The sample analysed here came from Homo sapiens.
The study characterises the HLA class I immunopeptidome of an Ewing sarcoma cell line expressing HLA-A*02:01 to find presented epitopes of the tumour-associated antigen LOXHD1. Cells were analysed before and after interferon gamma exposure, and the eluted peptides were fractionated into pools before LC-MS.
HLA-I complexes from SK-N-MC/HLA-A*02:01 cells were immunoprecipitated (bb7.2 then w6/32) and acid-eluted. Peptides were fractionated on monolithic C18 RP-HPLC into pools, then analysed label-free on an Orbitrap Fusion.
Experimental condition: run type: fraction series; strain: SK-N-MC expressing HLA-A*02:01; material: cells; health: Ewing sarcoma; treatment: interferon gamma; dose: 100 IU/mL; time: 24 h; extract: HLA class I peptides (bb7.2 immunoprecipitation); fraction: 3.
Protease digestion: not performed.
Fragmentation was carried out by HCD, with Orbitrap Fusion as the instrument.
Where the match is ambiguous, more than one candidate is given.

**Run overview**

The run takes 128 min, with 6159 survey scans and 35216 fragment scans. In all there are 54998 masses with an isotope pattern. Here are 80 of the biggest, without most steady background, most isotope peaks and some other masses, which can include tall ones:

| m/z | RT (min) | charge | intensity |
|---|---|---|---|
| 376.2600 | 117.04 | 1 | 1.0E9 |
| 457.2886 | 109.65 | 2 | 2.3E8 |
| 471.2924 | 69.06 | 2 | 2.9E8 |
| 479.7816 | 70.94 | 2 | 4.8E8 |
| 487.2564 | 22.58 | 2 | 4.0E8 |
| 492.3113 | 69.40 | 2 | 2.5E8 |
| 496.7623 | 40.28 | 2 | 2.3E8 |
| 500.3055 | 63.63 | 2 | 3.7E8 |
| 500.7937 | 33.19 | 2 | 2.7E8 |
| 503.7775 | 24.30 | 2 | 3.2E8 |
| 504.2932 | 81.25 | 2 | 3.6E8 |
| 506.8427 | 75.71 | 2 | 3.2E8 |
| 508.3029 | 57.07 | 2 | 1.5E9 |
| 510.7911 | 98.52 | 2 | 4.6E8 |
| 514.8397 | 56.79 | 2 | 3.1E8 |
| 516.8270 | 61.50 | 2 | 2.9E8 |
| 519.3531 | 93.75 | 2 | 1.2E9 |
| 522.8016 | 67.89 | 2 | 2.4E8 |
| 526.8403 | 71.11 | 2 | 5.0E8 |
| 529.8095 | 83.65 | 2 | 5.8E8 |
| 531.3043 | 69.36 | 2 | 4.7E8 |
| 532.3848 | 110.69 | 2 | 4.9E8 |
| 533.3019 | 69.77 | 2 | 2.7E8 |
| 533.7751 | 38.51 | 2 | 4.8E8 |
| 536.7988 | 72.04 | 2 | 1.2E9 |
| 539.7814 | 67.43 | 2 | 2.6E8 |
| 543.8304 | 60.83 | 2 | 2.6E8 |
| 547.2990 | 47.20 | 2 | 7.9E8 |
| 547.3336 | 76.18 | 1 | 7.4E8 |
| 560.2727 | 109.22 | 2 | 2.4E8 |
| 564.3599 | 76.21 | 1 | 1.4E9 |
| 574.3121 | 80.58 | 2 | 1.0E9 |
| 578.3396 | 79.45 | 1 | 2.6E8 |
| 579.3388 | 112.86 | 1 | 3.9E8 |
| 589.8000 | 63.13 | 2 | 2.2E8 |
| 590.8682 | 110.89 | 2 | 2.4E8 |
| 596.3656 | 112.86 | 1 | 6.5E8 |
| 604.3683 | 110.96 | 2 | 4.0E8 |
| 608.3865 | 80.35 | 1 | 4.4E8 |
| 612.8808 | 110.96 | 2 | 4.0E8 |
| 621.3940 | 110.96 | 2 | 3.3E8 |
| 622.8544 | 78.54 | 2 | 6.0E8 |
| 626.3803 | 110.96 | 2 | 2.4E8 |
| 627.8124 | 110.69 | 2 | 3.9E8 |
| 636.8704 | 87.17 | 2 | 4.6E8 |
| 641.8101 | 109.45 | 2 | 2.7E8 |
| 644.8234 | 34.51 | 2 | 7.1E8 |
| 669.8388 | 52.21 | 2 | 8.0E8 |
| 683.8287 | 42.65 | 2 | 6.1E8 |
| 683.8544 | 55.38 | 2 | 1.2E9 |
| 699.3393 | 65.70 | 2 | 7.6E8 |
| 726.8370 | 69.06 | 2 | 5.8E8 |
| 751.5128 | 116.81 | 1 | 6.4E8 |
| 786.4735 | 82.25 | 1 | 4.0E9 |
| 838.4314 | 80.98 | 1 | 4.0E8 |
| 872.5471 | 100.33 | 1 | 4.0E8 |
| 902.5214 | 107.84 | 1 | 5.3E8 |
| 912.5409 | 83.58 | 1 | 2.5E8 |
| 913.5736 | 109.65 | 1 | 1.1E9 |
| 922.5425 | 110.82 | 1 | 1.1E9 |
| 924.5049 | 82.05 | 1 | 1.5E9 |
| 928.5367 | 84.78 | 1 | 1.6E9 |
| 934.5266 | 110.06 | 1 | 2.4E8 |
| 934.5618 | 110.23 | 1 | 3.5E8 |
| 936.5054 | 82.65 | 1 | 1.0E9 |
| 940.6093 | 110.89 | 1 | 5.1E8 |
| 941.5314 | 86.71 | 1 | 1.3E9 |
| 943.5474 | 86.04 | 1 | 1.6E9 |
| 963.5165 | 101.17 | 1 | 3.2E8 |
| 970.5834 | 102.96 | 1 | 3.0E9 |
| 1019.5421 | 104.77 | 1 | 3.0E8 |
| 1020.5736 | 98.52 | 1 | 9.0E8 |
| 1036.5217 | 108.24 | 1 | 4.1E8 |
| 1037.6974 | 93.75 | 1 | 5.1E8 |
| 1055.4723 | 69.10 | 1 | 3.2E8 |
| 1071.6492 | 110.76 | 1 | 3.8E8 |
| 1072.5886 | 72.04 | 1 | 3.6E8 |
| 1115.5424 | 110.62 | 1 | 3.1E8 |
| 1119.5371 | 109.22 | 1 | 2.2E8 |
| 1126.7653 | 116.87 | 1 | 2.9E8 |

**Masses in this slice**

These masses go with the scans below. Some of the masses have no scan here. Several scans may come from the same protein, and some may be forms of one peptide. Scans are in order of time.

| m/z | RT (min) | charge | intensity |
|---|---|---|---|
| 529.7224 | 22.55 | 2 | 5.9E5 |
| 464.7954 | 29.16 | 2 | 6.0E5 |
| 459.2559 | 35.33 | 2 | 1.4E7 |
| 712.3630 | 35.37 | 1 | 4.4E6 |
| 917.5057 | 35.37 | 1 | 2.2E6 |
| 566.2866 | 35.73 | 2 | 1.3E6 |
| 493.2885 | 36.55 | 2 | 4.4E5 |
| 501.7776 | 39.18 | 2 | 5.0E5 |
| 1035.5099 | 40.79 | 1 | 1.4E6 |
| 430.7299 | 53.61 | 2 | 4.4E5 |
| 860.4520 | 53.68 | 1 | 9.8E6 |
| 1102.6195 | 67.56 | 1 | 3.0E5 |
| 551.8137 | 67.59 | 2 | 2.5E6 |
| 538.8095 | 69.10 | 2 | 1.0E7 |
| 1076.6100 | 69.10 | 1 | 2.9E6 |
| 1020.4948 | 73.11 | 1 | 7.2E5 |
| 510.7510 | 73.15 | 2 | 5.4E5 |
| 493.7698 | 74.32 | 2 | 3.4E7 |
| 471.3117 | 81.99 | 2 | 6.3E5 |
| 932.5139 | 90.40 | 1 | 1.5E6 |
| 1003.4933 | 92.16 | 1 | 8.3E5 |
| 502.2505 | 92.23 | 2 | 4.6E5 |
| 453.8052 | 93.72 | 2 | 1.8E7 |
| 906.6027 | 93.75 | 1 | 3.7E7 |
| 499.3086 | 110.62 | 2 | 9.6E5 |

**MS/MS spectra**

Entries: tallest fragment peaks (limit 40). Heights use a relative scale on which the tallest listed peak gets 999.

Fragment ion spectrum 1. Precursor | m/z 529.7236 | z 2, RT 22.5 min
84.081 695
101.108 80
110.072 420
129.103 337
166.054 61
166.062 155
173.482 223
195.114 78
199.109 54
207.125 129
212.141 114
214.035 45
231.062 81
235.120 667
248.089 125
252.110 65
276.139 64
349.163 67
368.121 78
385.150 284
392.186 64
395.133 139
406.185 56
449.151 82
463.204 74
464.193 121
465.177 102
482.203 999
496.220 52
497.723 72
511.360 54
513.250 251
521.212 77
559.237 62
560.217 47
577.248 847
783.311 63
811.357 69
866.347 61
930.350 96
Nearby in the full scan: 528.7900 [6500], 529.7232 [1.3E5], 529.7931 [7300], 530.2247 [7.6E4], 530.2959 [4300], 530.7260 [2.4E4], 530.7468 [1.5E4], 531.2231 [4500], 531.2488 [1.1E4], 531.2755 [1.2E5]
Fragment ions: 248.089 -> y2 | 385.150 -> y3 | 482.203 -> y4 | 783.311 -> y6 | 930.350 -> y7 | 276.139 -> b2 | 577.248 -> b4 | 811.357 -> b6 | 406.185 -> b6++ | 463.204 -> b7++ | 231.062 -> y2-NH3 | 368.121 -> y3-NH3 | 464.193 -> y4-H2O | 465.177 -> y4-NH3 | 866.347 -> y7-CH4SO | 212.141 -> b2-CH4SO | 513.250 -> b4-CH4SO | 559.237 -> b4-H2O | 560.217 -> b4-NH3 | 101.108 -> a1 | 497.723 -> precursor-CH4SO++ | 521.212 -> precursor-NH3++ | 207.125 -> internal PH-CO | 235.120 -> internal PH | 252.110 -> internal HN | 349.163 -> internal PHN | 449.151 -> internal M[+15.9949]WD | 84.081 -> K-NH3 immonium | 110.072 -> H immonium
Possible identities:
1. KM[+15.9949]WDPHND (99%)

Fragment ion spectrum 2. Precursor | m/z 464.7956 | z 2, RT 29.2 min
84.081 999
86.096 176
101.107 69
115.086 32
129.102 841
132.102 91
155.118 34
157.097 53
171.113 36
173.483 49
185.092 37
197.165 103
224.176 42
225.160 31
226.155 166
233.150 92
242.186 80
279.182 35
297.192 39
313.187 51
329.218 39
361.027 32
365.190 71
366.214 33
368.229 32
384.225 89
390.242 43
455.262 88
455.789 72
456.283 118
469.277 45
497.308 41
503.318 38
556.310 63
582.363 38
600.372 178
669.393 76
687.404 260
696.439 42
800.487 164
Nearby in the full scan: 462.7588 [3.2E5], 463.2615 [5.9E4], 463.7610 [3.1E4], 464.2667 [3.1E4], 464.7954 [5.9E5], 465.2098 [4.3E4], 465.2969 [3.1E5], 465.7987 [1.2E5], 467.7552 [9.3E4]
Fragment ions: 132.102 -> y1 | 233.150 -> y2 | 503.318 -> y5 | 600.372 -> y6 | 687.404 -> y7 | 800.487 -> y8 | 242.186 -> b2 | 329.218 -> b3 | 696.439 -> b7 | 582.363 -> y6-H2O | 669.393 -> y7-H2O | 224.176 -> b2-H2O | 225.160 -> b2-NH3 | 390.242 -> b8-H2O++ | 101.107 -> a1 | 455.789 -> precursor-H2O++ | 456.283 -> precursor-NH3++ | 297.192 -> internal PKA | 313.187 -> internal SPK | 368.229 -> internal PKAA | 384.225 -> internal SPKA | 469.277 -> internal PKAAT | 84.081 -> K-NH3 immonium | 86.096 -> L/I immonium
Possible identities:
1. KLSPKAATL (99%)

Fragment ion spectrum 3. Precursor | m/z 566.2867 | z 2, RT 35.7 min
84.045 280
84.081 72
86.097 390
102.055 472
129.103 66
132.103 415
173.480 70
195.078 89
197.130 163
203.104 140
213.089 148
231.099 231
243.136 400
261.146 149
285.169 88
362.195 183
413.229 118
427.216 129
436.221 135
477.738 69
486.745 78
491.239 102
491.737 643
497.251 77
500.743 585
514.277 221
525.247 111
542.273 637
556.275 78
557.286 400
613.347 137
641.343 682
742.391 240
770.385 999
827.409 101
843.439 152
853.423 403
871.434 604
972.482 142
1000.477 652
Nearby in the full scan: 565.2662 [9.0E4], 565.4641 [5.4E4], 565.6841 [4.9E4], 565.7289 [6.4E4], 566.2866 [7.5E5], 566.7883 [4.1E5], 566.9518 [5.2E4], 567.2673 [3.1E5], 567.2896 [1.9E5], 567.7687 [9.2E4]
Fragment ions: 132.103 -> y1 | 261.146 -> y2 | 362.195 -> y3 | 491.239 -> y4 | 285.169 -> b2 | 413.229 -> b3 | 542.273 -> b4 | 641.343 -> b5 | 770.385 -> b6 | 871.434 -> b7 | 436.221 -> b7++ | 1000.477 -> b8 | 500.743 -> b8++ | 243.136 -> y2-H2O | 525.247 -> b4-NH3 | 853.423 -> b7-H2O | 427.216 -> b7-H2O++ | 491.737 -> b8-H2O++ | 514.277 -> a4 | 613.347 -> a5 | 742.391 -> a6 | 843.439 -> a7 | 972.482 -> a8 | 557.286 -> precursor-H2O++ | 203.104 -> internal ET-CO | 213.089 -> internal ET-H2O | 231.099 -> internal ET | 84.045 -> E-H2O immonium | 86.097 -> L/I immonium | 102.055 -> E immonium
Possible identities:
1. RQQEVETEL (99%)

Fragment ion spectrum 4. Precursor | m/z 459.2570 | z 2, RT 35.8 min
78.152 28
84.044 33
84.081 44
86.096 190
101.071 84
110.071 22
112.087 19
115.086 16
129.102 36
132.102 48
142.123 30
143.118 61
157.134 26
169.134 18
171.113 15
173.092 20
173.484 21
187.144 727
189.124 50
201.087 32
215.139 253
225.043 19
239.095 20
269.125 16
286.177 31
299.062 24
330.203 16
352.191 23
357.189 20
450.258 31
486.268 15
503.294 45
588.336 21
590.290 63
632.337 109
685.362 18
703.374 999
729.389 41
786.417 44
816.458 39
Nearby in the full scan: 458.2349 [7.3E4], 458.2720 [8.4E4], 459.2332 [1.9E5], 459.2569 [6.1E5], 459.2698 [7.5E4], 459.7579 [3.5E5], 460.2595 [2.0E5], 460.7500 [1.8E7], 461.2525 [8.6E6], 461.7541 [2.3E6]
Fragment ions: 132.102 -> y1 | 189.124 -> y2 | 503.294 -> y5 | 632.337 -> y6 | 703.374 -> y7 | 352.191 -> y7++ | 816.458 -> y8 | 215.139 -> b2 | 286.177 -> b3 | 729.389 -> b7 | 786.417 -> b8 | 171.113 -> y2-H2O | 486.268 -> y5-NH3 | 685.362 -> y7-H2O | 187.144 -> a2 | 173.092 -> internal AE-CO | 201.087 -> internal AE | 357.189 -> internal AER | 84.044 -> E-H2O immonium | 86.096 -> L/I immonium | 112.087 -> R-NH3 immonium
Possible identities:
1. TLAERSAGL (99%)

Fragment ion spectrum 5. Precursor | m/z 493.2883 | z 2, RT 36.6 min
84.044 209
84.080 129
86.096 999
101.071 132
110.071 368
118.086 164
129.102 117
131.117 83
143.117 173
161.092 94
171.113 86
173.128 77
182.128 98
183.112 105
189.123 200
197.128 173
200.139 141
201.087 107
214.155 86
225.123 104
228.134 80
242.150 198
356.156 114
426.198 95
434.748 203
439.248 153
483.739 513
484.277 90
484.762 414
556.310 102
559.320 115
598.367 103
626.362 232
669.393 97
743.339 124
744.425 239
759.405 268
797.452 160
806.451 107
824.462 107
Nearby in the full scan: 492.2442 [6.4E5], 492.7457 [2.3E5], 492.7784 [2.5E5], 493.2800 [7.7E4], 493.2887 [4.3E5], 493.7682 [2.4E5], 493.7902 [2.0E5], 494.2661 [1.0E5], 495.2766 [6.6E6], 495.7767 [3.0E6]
Fragment ions: 118.086 -> y1 | 189.123 -> y2 | 744.425 -> y7 | 242.150 -> b2 | 556.310 -> b5 | 669.393 -> b6 | 797.452 -> b7 | 434.748 -> b8++ | 171.113 -> y2-H2O | 225.123 -> b2-NH3 | 214.155 -> a2 | 484.277 -> precursor-H2O++ | 84.044 -> Q-NH3 immonium | 84.080 -> K-NH3 immonium | 86.096 -> L/I immonium | 101.071 -> Q immonium
Possible identities:
1. IQDKAIQAV (99%)

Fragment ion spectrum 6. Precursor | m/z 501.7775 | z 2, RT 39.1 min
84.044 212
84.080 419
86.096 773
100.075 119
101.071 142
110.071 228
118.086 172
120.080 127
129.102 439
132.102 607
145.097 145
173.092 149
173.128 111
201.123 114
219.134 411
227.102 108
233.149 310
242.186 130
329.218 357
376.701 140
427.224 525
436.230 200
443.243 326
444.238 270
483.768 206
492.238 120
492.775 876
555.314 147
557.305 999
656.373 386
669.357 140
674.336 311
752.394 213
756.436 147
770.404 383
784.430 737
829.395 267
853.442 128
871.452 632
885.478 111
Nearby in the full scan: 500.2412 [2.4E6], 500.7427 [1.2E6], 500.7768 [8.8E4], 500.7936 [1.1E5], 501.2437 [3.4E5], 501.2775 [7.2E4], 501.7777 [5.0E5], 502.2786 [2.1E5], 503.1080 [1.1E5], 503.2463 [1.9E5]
Fragment ions: 132.102 -> y1 | 233.149 -> y2 | 674.336 -> y6 | 242.186 -> b2 | 329.218 -> b3 | 555.314 -> b5 | 669.357 -> b6 | 770.404 -> b7 | 871.452 -> b8 | 436.230 -> b8++ | 752.394 -> b7-H2O | 376.701 -> b7-H2O++ | 853.442 -> b8-H2O | 427.224 -> b8-H2O++ | 492.775 -> precursor-H2O++ | 173.128 -> internal LS-CO | 201.123 -> internal LS | 227.102 -> internal PE | 84.044 -> E-H2O immonium | 84.080 -> K-NH3 immonium | 86.096 -> L/I immonium
Possible identities:
1. KLSPENTTL (99%)

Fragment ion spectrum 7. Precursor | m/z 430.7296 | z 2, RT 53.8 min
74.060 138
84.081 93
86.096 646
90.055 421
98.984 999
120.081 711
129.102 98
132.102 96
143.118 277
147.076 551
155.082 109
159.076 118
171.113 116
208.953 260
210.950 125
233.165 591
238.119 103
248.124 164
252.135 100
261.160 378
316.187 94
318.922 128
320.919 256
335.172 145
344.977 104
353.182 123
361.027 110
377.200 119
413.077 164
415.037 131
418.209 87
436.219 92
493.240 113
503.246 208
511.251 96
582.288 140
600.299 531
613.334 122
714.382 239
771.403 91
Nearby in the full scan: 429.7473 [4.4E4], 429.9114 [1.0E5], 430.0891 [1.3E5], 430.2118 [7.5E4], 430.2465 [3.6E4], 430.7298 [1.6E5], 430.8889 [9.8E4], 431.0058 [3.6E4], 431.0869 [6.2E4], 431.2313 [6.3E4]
Fragment ions: 90.055 -> y1 | 147.076 -> y2 | 248.124 -> y3 | 503.246 -> y6 | 600.299 -> y7 | 261.160 -> b2 | 613.334 -> b6 | 714.382 -> b7 | 771.403 -> b8 | 582.288 -> y7-H2O | 233.165 -> a2 | 155.082 -> internal PG | 159.076 -> internal GT | 252.135 -> internal PPG | 353.182 -> internal PPGT | 511.251 -> internal PPGTTG | 74.060 -> T immonium | 86.096 -> L/I immonium | 120.081 -> F immonium
Possible identities:
1. FLPPGTTGA (99%)

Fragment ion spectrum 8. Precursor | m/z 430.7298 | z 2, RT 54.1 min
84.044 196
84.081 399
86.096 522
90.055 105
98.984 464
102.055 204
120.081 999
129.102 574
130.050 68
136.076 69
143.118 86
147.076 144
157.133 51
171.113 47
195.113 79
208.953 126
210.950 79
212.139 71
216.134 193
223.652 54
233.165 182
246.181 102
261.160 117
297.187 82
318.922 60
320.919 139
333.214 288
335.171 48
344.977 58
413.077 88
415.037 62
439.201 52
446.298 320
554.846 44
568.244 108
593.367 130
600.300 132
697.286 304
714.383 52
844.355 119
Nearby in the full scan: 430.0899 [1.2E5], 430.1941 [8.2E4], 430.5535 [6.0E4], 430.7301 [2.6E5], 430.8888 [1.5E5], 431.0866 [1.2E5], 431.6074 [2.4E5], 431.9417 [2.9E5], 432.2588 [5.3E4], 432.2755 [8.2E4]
Same precursor as scan 7 and at about the same time. Shared peaks include that scan's b2, b7, y1, y2 and y7.
Fragment ions: 90.055 -> y1 | 147.076 -> y2 | 600.300 -> y7 | 261.160 -> b2 | 714.383 -> b7 | 233.165 -> a2 | 86.096 -> L/I immonium | 120.081 -> F immonium
Possible identities:
1. FLPPGTTGA (65%)
2. IFPPTTGGA (25%)

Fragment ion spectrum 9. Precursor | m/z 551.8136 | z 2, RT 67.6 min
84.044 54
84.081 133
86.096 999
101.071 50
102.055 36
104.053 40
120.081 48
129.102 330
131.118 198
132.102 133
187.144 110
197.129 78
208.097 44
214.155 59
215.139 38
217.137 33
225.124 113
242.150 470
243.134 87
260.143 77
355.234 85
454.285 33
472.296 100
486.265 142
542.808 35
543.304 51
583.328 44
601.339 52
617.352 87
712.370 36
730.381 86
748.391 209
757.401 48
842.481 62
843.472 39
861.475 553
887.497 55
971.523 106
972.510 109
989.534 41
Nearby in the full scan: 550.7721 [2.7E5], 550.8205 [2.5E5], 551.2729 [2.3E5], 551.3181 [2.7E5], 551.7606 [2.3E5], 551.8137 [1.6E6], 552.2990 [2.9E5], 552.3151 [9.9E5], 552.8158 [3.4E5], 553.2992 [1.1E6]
Fragment ions: 132.102 -> y1 | 617.352 -> y5 | 748.391 -> y6 | 861.475 -> y7 | 989.534 -> y8 | 242.150 -> b2 | 355.234 -> b3 | 842.481 -> b7 | 971.523 -> b8 | 243.134 -> y2-H2O | 730.381 -> y6-H2O | 843.472 -> y7-H2O | 972.510 -> y8-NH3 | 225.124 -> b2-NH3 | 214.155 -> a2 | 542.808 -> precursor-H2O++ | 543.304 -> precursor-NH3++ | 260.143 -> internal MK | 472.296 -> internal IMKV | 84.044 -> E-H2O immonium | 84.081 -> K-NH3 immonium | 86.096 -> L/I immonium | 101.071 -> Q immonium | 102.055 -> E immonium | 104.053 -> M immonium
Possible identities:
1. IQIMKVEEI (99%)

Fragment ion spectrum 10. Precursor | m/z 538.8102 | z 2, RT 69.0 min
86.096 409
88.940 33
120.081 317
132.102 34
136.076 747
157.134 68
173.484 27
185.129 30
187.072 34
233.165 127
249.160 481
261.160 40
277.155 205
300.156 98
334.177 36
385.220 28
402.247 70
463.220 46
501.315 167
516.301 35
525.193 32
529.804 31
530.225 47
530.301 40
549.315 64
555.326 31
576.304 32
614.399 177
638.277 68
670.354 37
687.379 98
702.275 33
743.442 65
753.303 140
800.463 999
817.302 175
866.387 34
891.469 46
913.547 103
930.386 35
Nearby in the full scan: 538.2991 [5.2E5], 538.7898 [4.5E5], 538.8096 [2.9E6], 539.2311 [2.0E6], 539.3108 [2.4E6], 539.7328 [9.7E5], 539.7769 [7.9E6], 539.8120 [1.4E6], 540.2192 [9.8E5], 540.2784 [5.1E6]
Fragment ions: 132.102 -> y1 | 402.247 -> y3 | 501.315 -> y4 | 614.399 -> y5 | 743.442 -> y6 | 800.463 -> y7 | 913.547 -> y8 | 277.155 -> b2 | 334.177 -> b3 | 463.220 -> b4 | 576.304 -> b5 | 385.220 -> y3-NH3 | 249.160 -> a2 | 529.804 -> precursor-H2O++ | 530.301 -> precursor-NH3++ | 187.072 -> internal GE | 300.156 -> internal LGE | 86.096 -> L/I immonium | 136.076 -> Y immonium
Possible identities:
1. YLGEIVRNI (99%)

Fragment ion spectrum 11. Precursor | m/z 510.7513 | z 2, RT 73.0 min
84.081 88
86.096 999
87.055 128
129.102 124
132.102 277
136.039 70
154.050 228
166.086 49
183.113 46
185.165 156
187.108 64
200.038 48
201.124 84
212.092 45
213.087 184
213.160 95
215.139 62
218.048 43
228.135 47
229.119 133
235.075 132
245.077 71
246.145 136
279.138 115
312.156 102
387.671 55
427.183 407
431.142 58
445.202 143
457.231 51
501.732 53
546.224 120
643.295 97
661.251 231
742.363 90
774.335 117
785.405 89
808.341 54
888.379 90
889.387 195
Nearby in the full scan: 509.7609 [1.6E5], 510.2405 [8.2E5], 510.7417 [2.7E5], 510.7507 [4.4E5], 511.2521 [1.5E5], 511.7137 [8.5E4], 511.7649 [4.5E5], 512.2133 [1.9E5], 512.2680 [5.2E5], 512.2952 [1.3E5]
Fragment ions: 132.102 -> y1 | 279.138 -> y2 | 808.341 -> y7 | 213.160 -> b2 | 457.231 -> b4 | 643.295 -> b6 | 742.363 -> b7 | 215.139 -> y2-CH4SO | 185.165 -> a2 | 431.142 -> internal DEAD | 86.096 -> L/I immonium
Possible identities:
1. VLDEADVM[+15.9949]I (99%)
Probable co-eluting peptide: SM[+15.9949]PDVDLNL, 2+, precursor 510.24. Ions: 235.075 -> b2 | 246.145 -> y2 | 546.224 -> b5 | 661.251 -> b6 | 774.335 -> b7 | 785.405 -> y7 | 888.379 -> b8

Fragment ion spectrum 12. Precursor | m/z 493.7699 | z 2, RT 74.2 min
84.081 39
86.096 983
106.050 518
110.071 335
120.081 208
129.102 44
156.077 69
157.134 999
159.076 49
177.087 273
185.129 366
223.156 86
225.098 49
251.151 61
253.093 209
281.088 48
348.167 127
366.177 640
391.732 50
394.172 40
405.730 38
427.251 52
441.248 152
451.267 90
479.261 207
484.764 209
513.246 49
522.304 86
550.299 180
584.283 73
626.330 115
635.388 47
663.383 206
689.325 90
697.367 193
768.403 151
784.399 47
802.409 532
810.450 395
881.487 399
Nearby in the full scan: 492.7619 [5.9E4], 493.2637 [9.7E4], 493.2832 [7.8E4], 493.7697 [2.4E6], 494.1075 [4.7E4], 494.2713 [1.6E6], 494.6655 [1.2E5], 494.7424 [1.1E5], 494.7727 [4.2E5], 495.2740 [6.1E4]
Fragment ions: 106.050 -> y1 | 177.087 -> y2 | 689.325 -> y6 | 802.409 -> y7 | 185.129 -> b2 | 550.299 -> b5 | 663.383 -> b6 | 810.450 -> b7 | 405.730 -> b7++ | 881.487 -> b8 | 441.248 -> b8++ | 159.076 -> y2-H2O | 784.399 -> y7-H2O | 157.134 -> a2 | 522.304 -> a5 | 635.388 -> a6 | 484.764 -> precursor-H2O++ | 223.156 -> internal HI-CO | 225.098 -> internal DH-CO | 251.151 -> internal HI | 253.093 -> internal DH | 366.177 -> internal IDH | 479.261 -> internal IIDH | 513.246 -> internal DHIF | 86.096 -> L/I immonium | 110.071 -> H immonium | 120.081 -> F immonium
Possible identities:
1. AIIDHIFAS (99%)

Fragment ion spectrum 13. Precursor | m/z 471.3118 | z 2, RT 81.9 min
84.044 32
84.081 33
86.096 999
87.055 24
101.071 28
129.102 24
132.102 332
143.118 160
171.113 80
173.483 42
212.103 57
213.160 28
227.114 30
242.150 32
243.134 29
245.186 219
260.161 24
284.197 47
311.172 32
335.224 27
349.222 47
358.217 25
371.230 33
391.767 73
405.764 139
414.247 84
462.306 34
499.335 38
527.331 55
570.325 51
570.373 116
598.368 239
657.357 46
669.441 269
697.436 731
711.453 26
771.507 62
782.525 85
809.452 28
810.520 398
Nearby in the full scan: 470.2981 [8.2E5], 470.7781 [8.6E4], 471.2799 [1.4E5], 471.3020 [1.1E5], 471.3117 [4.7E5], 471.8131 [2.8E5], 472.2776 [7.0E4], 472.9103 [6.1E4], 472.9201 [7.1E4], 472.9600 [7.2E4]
Fragment ions: 132.102 -> y1 | 245.186 -> y2 | 771.507 -> y7 | 171.113 -> b2 | 414.247 -> b4 | 527.331 -> b5 | 598.368 -> b6 | 697.436 -> b7 | 349.222 -> b7++ | 810.520 -> b8 | 405.764 -> b8++ | 143.118 -> a2 | 499.335 -> a5 | 570.373 -> a6 | 669.441 -> a7 | 782.525 -> a8 | 462.306 -> precursor-H2O++ | 213.160 -> internal VL | 284.197 -> internal LAV | 86.096 -> L/I immonium
Possible identities:
1. GLSRLAVLL (99%)

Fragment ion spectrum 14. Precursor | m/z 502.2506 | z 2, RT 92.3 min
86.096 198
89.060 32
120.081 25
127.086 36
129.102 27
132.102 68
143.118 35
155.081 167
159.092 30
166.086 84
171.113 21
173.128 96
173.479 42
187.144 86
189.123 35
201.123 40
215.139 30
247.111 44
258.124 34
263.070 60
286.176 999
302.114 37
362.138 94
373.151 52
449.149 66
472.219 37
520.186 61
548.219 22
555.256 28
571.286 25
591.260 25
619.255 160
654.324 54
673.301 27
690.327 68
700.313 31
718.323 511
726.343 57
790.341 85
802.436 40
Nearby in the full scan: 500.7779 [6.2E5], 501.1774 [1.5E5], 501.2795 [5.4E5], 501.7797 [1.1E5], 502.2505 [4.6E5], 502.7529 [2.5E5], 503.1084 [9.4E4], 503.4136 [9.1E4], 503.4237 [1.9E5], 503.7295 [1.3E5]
Fragment ions: 132.102 -> y1 | 189.123 -> y2 | 286.176 -> y3 | 247.111 -> b2 | 362.138 -> b3 | 548.219 -> b4 | 619.255 -> b5 | 718.323 -> b6 | 171.113 -> y2-H2O | 555.256 -> b5-CH4SO | 654.324 -> b6-CH4SO | 700.313 -> b6-H2O | 591.260 -> a5 | 690.327 -> a6 | 127.086 -> internal PG-CO | 155.081 -> internal PG | 258.124 -> internal WA | 263.070 -> internal M[+15.9949]D | 302.114 -> internal DW | 373.151 -> internal DWA | 449.149 -> internal M[+15.9949]DW | 472.219 -> internal DWAV | 520.186 -> internal M[+15.9949]DWA | 86.096 -> L/I immonium | 159.092 -> W immonium
Possible identities:
1. VM[+15.9949]DWAVPGL (99%)

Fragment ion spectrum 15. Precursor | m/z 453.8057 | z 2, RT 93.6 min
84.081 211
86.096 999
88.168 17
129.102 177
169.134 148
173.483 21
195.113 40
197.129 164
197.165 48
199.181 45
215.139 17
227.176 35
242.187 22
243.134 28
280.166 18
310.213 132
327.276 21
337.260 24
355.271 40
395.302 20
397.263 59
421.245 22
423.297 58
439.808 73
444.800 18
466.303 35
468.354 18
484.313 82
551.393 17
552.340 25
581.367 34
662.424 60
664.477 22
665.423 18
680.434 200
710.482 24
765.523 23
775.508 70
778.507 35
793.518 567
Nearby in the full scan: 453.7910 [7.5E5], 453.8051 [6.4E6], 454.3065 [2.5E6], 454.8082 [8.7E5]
Fragment ions: 484.313 -> y5 | 710.482 -> y7 | 197.129 -> b2 | 310.213 -> b3 | 423.297 -> b4 | 775.508 -> b8 | 169.134 -> a2 | 395.302 -> a4 | 444.800 -> precursor-H2O++ | 199.181 -> internal LL-CO | 227.176 -> internal LL | 86.096 -> L/I immonium
Possible identities:
1. PVLLLPAAL (90%)

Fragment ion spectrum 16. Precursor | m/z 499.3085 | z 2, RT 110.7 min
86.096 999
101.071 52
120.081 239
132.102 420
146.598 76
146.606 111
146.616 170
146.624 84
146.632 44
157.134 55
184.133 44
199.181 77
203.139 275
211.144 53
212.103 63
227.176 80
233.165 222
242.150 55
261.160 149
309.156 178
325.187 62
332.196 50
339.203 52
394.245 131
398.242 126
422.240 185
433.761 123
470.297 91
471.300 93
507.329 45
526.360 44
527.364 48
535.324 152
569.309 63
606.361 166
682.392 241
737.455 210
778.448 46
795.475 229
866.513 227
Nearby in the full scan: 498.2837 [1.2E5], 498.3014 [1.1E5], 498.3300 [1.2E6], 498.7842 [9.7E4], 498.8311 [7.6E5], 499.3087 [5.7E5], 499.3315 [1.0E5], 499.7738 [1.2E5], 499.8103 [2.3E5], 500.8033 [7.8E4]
Fragment ions: 132.102 -> y1 | 203.139 -> y2 | 211.144 -> b2 | 422.240 -> b4 | 535.324 -> b5 | 795.475 -> b7 | 866.513 -> b8 | 332.196 -> y3-H2O | 778.448 -> b7-NH3 | 394.245 -> a4 | 507.329 -> a5 | 199.181 -> internal LI-CO | 212.103 -> internal PN | 227.176 -> internal LI | 233.165 -> internal IF-CO | 261.160 -> internal IF | 325.187 -> internal IPN | 86.096 -> L/I immonium | 120.081 -> F immonium
Possible identities:
1. PIPNLIFAI (65%)
2. FLPPNLLAL (20%)

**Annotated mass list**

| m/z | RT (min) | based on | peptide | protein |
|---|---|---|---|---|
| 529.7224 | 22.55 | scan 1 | KM[+15.9949]WDPHND | SNRNP70 |
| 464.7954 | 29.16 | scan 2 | KLSPKAATL | SERPINH1 |
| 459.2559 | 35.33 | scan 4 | TLAERSAGL | SERPINH1 |
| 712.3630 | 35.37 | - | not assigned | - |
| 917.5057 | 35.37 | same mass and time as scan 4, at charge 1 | TLAERSAGL | SERPINH1 |
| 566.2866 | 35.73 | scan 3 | RQQEVETEL | SNRNP70 |
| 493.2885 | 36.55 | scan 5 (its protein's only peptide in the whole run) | IQDKAIQAV | ACOX1 (rests on one peptide) |
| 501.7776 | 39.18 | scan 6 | KLSPENTTL | ERCC6L2 |
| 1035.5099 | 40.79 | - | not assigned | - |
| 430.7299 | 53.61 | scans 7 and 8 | FLPPGTTGA | UHMK1 |
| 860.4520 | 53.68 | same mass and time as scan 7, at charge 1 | FLPPGTTGA | UHMK1 |
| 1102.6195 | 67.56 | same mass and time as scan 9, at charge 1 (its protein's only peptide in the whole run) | IQIMKVEEI | RPL18A (rests on one peptide) |
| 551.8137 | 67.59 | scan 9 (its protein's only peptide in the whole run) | IQIMKVEEI | RPL18A (rests on one peptide) |
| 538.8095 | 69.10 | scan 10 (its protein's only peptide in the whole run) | YLGEIVRNI | HK2 (or a close relative) (rests on one peptide) |
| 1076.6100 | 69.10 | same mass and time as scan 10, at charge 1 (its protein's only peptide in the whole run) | YLGEIVRNI | HK2 (or a close relative) (rests on one peptide) |
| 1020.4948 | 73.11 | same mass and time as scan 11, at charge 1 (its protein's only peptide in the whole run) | VLDEADVM[+15.9949]I | DDX19A (or a close relative) (rests on one peptide) |
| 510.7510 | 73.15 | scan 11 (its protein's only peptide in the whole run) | VLDEADVM[+15.9949]I | DDX19A (or a close relative) (rests on one peptide) |
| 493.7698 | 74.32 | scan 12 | AIIDHIFAS | UHMK1 |
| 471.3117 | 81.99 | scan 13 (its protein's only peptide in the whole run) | GLSRLAVLL | CNNM3 (rests on one peptide) |
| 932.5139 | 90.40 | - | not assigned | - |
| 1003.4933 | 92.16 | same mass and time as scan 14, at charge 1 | VM[+15.9949]DWAVPGL | ERCC6L2 |
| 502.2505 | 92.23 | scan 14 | VM[+15.9949]DWAVPGL | ERCC6L2 |
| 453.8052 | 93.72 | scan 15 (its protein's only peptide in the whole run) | PVLLLPAAL | InSet4-G (rests on one peptide) |
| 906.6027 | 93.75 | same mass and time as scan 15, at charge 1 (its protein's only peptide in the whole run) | PVLLLPAAL | InSet4-G (rests on one peptide) |
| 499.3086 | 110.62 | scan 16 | PIPNLIFAI (uncertain) | - |

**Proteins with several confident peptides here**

- Scans 1 and 3: 2 peptides of U1 small nuclear ribonucleoprotein 70 kDa (SNRNP70, P08621). These scans cover residues 78-94 of its 437 residues.
- Scans 2 and 4: 2 peptides of Serpin H1 (SERPINH1, P50454). These scans cover residues 35-50 of its 418 residues.
- Scans 6 and 14: 2 peptides of DNA excision repair protein ERCC-6-like 2 (ERCC6L2, Q5T890). These scans cover residues 314-322 and 959-967 of its 1550 residues.
- Scans 7 and 12: 2 peptides of Serine/threonine-protein kinase Kist (UHMK1, Q8TAS1). These scans cover residues 56-64 and 256-264 of its 419 residues. Scan 8 may belong here too.